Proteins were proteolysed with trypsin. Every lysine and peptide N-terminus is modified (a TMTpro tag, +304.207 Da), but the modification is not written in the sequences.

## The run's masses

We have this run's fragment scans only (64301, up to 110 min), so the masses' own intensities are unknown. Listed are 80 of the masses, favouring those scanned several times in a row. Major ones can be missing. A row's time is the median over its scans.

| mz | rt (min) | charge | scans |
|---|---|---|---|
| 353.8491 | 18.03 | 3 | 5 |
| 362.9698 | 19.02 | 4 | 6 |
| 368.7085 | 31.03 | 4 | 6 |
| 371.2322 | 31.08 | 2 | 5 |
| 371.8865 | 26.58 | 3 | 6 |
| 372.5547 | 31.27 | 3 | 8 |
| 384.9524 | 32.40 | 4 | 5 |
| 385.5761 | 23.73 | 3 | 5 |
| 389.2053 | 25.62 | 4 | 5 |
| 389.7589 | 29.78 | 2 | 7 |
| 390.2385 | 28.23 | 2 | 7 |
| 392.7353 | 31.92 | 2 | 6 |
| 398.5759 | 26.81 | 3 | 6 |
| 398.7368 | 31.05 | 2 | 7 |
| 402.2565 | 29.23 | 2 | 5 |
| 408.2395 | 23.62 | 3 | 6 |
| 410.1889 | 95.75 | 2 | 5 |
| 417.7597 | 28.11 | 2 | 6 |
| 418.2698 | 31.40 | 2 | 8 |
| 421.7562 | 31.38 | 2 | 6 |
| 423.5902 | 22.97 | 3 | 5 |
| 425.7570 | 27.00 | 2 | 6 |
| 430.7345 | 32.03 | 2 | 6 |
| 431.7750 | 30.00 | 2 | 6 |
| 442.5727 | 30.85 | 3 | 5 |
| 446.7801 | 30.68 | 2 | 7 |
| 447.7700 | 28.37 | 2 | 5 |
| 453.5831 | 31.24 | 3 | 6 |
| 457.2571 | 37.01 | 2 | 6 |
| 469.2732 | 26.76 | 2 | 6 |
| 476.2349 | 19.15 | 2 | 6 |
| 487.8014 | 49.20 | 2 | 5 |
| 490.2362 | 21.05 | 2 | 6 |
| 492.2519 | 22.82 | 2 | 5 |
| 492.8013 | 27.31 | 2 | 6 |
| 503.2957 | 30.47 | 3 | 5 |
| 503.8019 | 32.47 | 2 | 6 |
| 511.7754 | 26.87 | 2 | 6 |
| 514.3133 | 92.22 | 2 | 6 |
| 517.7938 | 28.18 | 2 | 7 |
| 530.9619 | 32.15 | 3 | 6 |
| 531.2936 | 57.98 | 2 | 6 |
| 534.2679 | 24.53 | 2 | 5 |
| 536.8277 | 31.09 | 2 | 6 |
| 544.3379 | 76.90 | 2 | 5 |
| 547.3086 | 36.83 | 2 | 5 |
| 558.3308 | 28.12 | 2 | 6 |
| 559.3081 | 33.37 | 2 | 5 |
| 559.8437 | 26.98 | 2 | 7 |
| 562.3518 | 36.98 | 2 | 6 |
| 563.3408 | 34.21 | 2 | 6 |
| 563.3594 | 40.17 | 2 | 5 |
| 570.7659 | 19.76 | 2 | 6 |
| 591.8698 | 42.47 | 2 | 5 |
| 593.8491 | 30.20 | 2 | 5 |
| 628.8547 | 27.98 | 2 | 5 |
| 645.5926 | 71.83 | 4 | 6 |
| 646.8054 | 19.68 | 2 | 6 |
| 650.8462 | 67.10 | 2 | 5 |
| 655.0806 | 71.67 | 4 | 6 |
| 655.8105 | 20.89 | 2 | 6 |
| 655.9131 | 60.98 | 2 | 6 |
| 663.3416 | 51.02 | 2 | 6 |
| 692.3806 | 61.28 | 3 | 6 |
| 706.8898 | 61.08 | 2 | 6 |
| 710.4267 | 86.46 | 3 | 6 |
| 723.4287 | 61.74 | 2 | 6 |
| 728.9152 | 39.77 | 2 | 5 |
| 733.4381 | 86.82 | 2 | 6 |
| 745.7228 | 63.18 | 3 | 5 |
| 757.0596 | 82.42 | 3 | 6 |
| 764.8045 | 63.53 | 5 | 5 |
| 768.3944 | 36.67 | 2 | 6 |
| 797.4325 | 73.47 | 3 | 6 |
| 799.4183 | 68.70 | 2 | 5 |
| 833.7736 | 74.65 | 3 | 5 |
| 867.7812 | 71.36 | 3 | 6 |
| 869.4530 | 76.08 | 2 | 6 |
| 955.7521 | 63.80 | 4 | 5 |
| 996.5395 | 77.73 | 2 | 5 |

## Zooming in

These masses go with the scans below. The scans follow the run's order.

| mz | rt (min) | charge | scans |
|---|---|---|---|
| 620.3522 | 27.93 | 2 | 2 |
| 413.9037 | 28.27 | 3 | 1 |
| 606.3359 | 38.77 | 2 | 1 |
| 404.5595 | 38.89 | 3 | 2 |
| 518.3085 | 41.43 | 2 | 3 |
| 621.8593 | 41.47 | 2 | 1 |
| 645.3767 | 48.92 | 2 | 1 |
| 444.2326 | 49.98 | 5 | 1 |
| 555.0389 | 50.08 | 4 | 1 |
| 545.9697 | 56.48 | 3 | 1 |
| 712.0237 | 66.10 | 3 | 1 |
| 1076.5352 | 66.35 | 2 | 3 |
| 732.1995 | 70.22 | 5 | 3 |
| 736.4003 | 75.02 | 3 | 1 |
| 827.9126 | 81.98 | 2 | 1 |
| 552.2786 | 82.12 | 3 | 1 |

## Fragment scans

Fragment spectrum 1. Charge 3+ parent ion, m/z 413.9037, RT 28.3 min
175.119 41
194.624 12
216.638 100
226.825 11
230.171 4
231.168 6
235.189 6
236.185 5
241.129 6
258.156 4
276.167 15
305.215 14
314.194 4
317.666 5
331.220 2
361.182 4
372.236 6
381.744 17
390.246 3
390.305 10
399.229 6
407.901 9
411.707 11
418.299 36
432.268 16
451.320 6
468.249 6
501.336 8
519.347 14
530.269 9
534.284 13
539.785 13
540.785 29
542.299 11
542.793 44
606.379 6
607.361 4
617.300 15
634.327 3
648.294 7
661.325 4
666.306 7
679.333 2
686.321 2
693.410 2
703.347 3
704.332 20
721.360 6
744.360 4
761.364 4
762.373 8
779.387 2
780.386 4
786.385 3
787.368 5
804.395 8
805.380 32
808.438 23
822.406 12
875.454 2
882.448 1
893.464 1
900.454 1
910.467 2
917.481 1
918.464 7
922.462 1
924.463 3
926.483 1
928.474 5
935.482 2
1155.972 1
Best match: LTSSDTRR, probability 0.99
Fragment matches: 175.119 y1, 216.638 y3 2+, 258.156 internal TR, 305.215 whole tag, 314.194 y2-NH3, 317.666 y5 2+, 331.220 y2, 361.182 y6 2+, 390.305 a1, 407.901 precursor-H2O 3+, 411.707 y7 2+, 418.299 b1, 432.268 y3, 501.336 b2-H2O, 519.347 b2, 530.269 y4-NH3, 606.379 b3, 617.300 y5-NH3, 634.327 y5, 693.410 b4, 703.347 y6-H2O, 704.332 y6-NH3, 721.360 y6, 804.395 y7-H2O, 805.380 y7-NH3, 808.438 b5, 822.406 y7

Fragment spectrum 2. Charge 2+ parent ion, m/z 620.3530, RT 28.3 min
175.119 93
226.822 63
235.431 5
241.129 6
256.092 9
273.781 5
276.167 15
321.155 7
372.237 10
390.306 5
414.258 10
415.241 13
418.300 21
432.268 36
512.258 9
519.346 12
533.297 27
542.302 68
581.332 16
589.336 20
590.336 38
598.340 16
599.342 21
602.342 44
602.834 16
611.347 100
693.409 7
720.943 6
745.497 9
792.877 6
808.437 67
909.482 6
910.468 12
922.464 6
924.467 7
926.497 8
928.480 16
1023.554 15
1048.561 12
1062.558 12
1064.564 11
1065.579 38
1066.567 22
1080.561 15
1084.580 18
Same neutral mass as scan 1, at another charge and at about the same time. Shared peaks include that scan's b1, b2, b4, b5, y1 and y3.
Best match: LTSSDTRR, probability 0.95
Fragment matches: 175.119 y1, 390.306 a1, 414.258 y3-H2O, 415.241 y3-NH3, 418.300 b1, 432.268 y3, 519.346 b2, 533.297 b7 2+, 611.347 precursor-H2O 2+, 693.409 b4, 808.437 b5, 909.482 b6, 1048.561 b7-NH3, 1065.579 b7

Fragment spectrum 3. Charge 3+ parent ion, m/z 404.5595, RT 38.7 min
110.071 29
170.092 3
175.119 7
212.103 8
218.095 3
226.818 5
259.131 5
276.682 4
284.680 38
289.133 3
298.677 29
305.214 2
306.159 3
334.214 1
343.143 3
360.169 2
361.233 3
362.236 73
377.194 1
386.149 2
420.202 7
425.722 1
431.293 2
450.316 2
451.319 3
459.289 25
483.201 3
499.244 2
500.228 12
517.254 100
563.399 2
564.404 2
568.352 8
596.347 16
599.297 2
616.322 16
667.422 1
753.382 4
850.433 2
Best match: GPHVPNMR, probability 0.99
Fragment matches: 110.071 immonium H, 175.119 y1, 212.103 internal PN, 259.131 y4 2+, 289.133 y2-NH3, 298.677 b3 2+, 305.214 whole tag, 306.159 y2, 343.143 internal PNM, 362.236 b1, 377.194 y6 2+, 420.202 y3, 425.722 y7 2+, 431.293 a2, 459.289 b2, 499.244 y4-H2O, 500.228 y4-NH3, 517.254 y4, 568.352 a3, 596.347 b3, 599.297 y5-NH3, 616.322 y5, 753.382 y6, 850.433 y7

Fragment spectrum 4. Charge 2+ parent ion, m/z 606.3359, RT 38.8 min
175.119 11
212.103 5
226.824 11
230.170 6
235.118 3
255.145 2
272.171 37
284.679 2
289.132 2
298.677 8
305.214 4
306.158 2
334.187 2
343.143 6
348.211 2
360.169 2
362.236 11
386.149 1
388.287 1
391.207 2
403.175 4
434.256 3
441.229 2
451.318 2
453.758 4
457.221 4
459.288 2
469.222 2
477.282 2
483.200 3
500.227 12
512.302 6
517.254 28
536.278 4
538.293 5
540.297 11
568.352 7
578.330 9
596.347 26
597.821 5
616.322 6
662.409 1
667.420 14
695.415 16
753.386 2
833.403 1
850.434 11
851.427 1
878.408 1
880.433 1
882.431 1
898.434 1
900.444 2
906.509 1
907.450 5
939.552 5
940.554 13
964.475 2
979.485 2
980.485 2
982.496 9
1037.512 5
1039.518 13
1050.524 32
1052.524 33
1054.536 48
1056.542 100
The same neutral mass as scan 3, at another charge and at about the same time. The peaks in common include that scan's b2, b3, y1, y2, y4, y5, y6 and y7.
Best match: GPHVPNMR, probability 0.99
Fragment matches: 175.119 y1, 289.132 y2-NH3, 305.214 whole tag, 306.158 y2, 334.187 internal PHV, 343.143 internal PNM, 348.211 b4 2+, 362.236 b1, 403.175 y3-NH3, 453.758 b6 2+, 459.288 b2, 500.227 y4-NH3, 517.254 y4, 568.352 a3, 578.330 b3-H2O, 596.347 b3, 597.821 precursor-NH3 2+, 616.322 y5, 667.420 a4, 695.415 b4, 753.386 y6, 833.403 y7-NH3, 850.434 y7, 906.509 b6

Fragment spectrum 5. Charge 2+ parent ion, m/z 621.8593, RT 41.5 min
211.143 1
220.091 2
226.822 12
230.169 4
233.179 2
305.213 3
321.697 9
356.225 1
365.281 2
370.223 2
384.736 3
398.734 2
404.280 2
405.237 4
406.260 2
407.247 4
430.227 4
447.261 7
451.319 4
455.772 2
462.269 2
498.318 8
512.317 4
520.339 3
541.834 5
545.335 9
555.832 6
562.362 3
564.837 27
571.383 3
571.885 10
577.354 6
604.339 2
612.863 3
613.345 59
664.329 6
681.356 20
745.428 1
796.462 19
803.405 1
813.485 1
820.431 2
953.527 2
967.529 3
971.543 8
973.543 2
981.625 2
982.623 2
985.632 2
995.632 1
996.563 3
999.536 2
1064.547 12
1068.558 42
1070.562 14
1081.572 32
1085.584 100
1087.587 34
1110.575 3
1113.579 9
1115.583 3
Best match: TRPPGPLSN, probability 0.75
Fragment matches: 220.091 y2, 305.213 whole tag, 370.223 b4-NH3 2+, 398.734 b5-NH3 2+, 406.260 b1, 407.247 b5 2+, 430.227 y4, 447.261 b6-NH3 2+, 455.772 b6 2+, 462.269 internal PPGPL, 512.317 b7 2+, 545.335 b2-NH3, 555.832 b8 2+, 562.362 b2, 613.345 precursor-NH3 2+, 664.329 y7-NH3, 681.356 y7, 796.462 b5-NH3, 813.485 b5, 820.431 y8-NH3

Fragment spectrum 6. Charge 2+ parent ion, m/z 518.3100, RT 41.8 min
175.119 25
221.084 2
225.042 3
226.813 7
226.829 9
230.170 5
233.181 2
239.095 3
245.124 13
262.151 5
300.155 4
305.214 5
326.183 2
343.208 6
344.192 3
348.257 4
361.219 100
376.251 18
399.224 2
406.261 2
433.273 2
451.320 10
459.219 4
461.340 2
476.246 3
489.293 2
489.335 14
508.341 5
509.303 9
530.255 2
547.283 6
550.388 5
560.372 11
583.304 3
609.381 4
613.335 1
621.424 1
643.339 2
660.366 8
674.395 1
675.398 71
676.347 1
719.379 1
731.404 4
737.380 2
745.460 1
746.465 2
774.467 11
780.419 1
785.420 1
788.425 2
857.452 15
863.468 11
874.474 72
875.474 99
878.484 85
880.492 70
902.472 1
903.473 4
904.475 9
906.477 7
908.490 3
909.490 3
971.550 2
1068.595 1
Best match: AIADVSR, probability 0.60 or ALADVSR, probability 0.40
Fragment matches, taking the likeliest candidate: 175.119 y1, 245.124 y2-NH3, 262.151 y2, 300.155 internal IAD, 305.214 whole tag, 343.208 y3-H2O, 344.192 y3-NH3, 348.257 a1, 361.219 y3, 376.251 b1, 399.224 internal IADV, 459.219 y4-NH3, 461.340 a2, 476.246 y4, 489.335 b2, 509.303 precursor-H2O 2+, 530.255 y5-NH3, 547.283 y5, 560.372 b3, 643.339 y6-NH3, 660.366 y6, 675.398 b4, 774.467 b5

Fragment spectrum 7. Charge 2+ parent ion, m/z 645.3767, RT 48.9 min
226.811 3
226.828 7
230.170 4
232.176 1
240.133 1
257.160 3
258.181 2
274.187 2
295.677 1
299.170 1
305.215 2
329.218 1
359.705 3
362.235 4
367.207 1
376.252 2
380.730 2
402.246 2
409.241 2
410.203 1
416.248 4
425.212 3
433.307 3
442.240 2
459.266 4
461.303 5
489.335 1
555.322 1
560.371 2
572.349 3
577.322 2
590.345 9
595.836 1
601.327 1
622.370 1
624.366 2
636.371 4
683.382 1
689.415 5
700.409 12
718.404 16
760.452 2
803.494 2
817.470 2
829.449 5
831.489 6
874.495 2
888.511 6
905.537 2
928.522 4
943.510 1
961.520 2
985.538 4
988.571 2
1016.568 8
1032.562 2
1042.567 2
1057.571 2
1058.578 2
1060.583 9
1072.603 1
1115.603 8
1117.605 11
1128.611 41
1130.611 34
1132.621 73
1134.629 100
Best match: GVEQLGQVR, probability 0.99
Fragment matches: 257.160 y2-NH3, 274.187 y2, 299.170 internal QLG, 305.215 whole tag, 362.235 b1, 402.246 y3, 433.307 a2, 442.240 y4-NH3, 459.266 y4, 461.303 b2, 555.322 y5-NH3, 572.349 y5, 590.345 b3, 636.371 precursor-H2O 2+, 683.382 y6-NH3, 700.409 y6, 718.404 b4, 803.494 a5, 829.449 y7, 831.489 b5, 888.511 b6, 928.522 y8, 988.571 a7, 1016.568 b7

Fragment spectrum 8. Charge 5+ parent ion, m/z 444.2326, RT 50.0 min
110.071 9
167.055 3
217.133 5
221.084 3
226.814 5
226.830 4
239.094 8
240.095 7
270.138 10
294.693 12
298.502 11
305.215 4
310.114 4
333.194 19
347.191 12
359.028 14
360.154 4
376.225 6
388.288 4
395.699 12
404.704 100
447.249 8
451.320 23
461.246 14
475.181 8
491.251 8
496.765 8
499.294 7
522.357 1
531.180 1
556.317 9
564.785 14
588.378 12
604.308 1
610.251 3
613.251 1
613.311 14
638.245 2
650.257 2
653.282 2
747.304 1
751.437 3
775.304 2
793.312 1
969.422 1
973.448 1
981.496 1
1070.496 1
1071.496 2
Best match: GHGHDLAPFDDYHK, probability 0.99
Fragment matches: 110.071 immonium H, 270.138 b5 3+, 294.693 y2 2+, 305.215 whole tag, 310.114 internal GHD, 347.191 b4 2+, 360.154 internal PFD, 376.225 y3 2+, 395.699 b5-H2O 2+, 404.704 b5 2+, 451.320 y1, 461.246 b6 2+, 475.181 internal PFDD, 491.251 y5 2+, 496.765 b7 2+, 499.294 b2, 531.180 internal DDYH, 556.317 b3, 564.785 y6 2+, 588.378 y2, 604.308 y7-H2O 2+, 613.311 y7 2+, 638.245 internal PFDDY, 751.437 y3, 775.304 internal PFDDYH, 981.496 y5

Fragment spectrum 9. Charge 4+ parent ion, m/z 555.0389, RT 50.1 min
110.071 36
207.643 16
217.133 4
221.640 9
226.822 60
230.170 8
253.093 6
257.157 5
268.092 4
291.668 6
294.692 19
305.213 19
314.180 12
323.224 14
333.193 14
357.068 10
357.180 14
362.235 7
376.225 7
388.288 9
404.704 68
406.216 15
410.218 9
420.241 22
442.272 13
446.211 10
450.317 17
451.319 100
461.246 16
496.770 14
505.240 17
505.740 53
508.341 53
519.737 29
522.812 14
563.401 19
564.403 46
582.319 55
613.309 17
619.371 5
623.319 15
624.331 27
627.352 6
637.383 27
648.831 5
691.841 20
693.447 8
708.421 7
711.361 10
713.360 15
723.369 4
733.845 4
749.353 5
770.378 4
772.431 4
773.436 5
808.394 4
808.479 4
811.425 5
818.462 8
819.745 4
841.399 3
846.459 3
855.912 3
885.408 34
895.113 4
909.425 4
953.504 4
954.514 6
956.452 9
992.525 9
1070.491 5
The same neutral mass as scan 8, in a different charge state and at about the same time. The peaks in common include scan 8's b5 2+, b6 2+, b7 2+, y1, y2 2+, y3 2+ and y7 2+.
Best match: GHGHDLAPFDDYHK, probability 0.99
Fragment matches: 110.071 immonium H, 294.692 y2 2+, 305.213 whole tag, 362.235 b1, 376.225 y3 2+, 404.704 b5 2+, 451.319 y1, 461.246 b6 2+, 496.770 b7 2+, 613.309 y7 2+, 648.831 y8 2+, 733.845 b11 2+, 808.394 b5, 992.525 b7
Likely co-fragmented peptide: GYGMGDAAEGK, 3+, precursor 555.29. Ions: 508.341 y2, 582.319 b3, 637.383 y3, 708.421 y4, 713.360 b4, 770.378 b5, 885.408 b6, 956.452 b7

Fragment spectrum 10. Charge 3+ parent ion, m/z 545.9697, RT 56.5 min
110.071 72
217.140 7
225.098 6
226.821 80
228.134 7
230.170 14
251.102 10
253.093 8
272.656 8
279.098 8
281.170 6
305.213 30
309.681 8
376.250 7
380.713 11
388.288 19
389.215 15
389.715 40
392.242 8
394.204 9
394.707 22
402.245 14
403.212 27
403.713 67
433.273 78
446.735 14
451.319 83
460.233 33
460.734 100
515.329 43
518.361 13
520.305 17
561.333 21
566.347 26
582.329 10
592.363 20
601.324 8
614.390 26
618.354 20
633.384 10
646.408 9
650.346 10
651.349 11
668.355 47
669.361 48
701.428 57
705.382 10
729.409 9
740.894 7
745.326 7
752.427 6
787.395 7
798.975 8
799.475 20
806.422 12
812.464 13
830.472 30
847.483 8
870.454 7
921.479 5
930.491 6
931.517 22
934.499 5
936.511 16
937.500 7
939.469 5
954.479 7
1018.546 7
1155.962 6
Best match: QQGSTESVLNLR, probability 0.99
Fragment matches: 305.213 whole tag, 402.245 y3, 433.273 b1, 515.329 y4, 561.333 b2, 601.324 b3-NH3, 614.390 y5, 618.354 b3, 701.428 y6, 705.382 b4, 806.422 b5, 812.464 y7-H2O, 830.472 y7, 931.517 y8, 1018.546 y9

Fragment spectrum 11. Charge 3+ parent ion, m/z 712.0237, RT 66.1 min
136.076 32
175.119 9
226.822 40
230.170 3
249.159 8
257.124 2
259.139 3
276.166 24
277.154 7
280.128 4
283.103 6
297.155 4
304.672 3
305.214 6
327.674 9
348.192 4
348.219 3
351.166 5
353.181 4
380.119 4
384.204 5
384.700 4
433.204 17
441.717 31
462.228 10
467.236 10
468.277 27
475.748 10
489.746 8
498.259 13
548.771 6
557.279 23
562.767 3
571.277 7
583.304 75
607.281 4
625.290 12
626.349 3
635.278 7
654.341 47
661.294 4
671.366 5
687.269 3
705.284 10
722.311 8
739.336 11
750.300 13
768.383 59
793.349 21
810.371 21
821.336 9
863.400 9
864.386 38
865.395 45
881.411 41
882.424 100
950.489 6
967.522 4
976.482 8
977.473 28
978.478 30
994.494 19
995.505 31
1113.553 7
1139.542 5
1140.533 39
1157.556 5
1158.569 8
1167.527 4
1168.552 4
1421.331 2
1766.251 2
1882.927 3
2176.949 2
Best match: no confident match

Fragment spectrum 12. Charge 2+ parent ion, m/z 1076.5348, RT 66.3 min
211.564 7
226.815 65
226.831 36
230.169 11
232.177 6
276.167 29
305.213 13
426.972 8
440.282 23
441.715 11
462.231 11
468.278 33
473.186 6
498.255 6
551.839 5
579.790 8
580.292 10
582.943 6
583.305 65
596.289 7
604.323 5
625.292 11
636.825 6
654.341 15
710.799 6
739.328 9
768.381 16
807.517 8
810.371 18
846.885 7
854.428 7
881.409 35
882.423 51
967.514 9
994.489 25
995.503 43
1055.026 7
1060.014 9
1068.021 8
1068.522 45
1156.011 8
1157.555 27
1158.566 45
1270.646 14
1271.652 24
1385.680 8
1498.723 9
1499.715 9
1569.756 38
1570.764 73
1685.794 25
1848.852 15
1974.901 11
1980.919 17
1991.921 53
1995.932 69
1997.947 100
Best match: YDANNIYLAANYGETR, probability 0.99
Fragment matches: 276.167 y2, 305.213 whole tag, 440.282 a1, 462.231 y4, 468.278 b1, 583.305 b2, 625.292 y5, 654.341 b3, 739.328 y6, 768.381 b4, 810.371 y7, 854.428 a5, 881.409 y8, 882.423 b5, 967.514 a6, 994.489 y9, 995.503 b6, 1068.021 precursor-NH3 2+, 1157.555 y10, 1158.566 b7, 1270.646 y11, 1271.652 b8, 1498.723 y13, 1499.715 y13 13C, 1569.756 y14

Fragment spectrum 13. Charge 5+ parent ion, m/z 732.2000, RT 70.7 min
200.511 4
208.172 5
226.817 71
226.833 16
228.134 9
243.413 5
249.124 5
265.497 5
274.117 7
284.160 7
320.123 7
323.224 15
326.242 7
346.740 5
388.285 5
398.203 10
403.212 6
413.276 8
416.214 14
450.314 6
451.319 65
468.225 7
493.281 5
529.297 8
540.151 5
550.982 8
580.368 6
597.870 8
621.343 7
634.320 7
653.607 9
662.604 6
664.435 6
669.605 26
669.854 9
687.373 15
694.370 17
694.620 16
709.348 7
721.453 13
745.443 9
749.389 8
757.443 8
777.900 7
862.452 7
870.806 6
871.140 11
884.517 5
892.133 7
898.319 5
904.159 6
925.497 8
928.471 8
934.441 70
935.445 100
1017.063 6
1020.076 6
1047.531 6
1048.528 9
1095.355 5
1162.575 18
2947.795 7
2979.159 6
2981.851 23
Best match: none found

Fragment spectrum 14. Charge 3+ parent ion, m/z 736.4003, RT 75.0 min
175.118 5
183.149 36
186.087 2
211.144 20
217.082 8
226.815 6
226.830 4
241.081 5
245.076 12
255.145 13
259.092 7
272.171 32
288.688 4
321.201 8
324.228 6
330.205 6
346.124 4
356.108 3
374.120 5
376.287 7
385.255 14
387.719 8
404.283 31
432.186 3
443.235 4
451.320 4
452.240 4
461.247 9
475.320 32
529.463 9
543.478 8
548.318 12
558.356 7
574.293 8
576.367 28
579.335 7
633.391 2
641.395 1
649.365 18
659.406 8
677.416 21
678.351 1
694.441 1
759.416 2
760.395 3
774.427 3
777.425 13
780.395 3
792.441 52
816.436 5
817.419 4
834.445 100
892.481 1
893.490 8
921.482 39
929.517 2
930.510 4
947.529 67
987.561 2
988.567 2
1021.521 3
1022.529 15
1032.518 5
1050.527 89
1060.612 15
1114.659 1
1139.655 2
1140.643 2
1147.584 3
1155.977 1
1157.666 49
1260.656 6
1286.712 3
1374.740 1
Best match: VATTDEEPILGQTYLPR, probability 0.99
Fragment matches: 175.118 y1, 183.149 internal PI-CO, 186.087 internal GQ, 211.144 internal PI, 217.082 internal TD, 241.081 internal EE-H2O, 245.076 internal DE, 255.145 y2-NH3, 259.092 internal EE, 272.171 y2, 324.228 internal PIL, 346.124 internal TDE, 356.108 internal DEE-H2O, 374.120 internal DEE, 376.287 a1, 385.255 y3, 404.283 b1, 475.320 b2, 548.318 y4, 558.356 b3-H2O, 576.367 b3, 579.335 y10 2+, 649.365 y5, 659.406 b4-H2O, 677.416 b4, 759.416 y6-H2O, 760.395 y6-NH3, 774.427 b5-H2O, 777.425 y6, 792.441 b5, 816.436 y7-H2O, 817.419 y7-NH3, 834.445 y7, 893.490 a6, 921.482 b6, 929.517 y8-H2O, 930.510 y8-NH3, 947.529 y8, 1022.529 a7, 1032.518 b7-H2O, 1050.527 b7, 1060.612 y9, 1139.655 y10-H2O, 1140.643 y10-NH3, 1147.584 b8, 1157.666 y10, 1260.656 b9, 1286.712 y11

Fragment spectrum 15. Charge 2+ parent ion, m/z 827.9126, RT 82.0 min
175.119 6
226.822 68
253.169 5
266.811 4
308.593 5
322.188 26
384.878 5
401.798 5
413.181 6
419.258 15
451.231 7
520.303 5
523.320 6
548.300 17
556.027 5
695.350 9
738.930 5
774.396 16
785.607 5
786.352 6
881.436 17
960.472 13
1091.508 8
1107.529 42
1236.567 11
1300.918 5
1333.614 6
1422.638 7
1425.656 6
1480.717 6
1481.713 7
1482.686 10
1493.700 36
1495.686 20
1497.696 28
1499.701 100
Best match: NEPEWMLEFR, probability 0.99
Fragment matches: 175.119 y1, 322.188 y2, 413.181 internal PEW, 419.258 b1, 451.231 y3, 520.303 a2, 548.300 b2, 695.350 y5, 774.396 b4, 786.352 internal PEWMLE, 881.436 y6, 960.472 b5, 1091.508 b6, 1107.529 y8, 1236.567 y9, 1480.717 b9, 1481.713 b9 13C

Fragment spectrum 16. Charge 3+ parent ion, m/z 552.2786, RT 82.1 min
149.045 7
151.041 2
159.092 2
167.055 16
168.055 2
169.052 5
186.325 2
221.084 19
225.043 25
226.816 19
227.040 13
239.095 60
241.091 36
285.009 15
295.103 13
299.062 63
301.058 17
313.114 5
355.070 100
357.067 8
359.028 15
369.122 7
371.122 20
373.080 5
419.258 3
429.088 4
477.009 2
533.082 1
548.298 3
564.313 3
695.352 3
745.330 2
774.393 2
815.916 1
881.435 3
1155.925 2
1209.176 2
Same neutral mass as scan 15, in a different charge state and at about the same time. The peaks in common include that scan's b1, b2, b4, y5 and y6.
Best match: NEPEWMLEFR, probability 0.90
Fragment matches: 159.092 immonium W, 419.258 b1, 548.298 b2, 564.313 y4, 695.352 y5, 774.393 b4, 881.435 y6

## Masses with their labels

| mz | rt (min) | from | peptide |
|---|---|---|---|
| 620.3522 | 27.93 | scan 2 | LTSSDTRR |
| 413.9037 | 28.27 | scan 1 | LTSSDTRR |
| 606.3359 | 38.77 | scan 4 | GPHVPNMR |
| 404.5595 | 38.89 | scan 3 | GPHVPNMR |
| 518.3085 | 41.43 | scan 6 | AIADVSR (I or L uncertain) |
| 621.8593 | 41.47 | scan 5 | TRPPGPLSN (uncertain) |
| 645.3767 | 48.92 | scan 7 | GVEQLGQVR |
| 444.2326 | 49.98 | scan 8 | GHGHDLAPFDDYHK |
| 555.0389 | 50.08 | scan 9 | GHGHDLAPFDDYHK |
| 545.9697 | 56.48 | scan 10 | QQGSTESVLNLR |
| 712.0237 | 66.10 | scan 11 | not assigned |
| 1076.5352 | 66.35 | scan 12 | YDANNIYLAANYGETR |
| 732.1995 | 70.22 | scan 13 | not assigned |
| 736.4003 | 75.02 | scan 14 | VATTDEEPILGQTYLPR |
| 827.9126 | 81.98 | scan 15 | NEPEWMLEFR |
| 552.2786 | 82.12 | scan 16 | NEPEWMLEFR |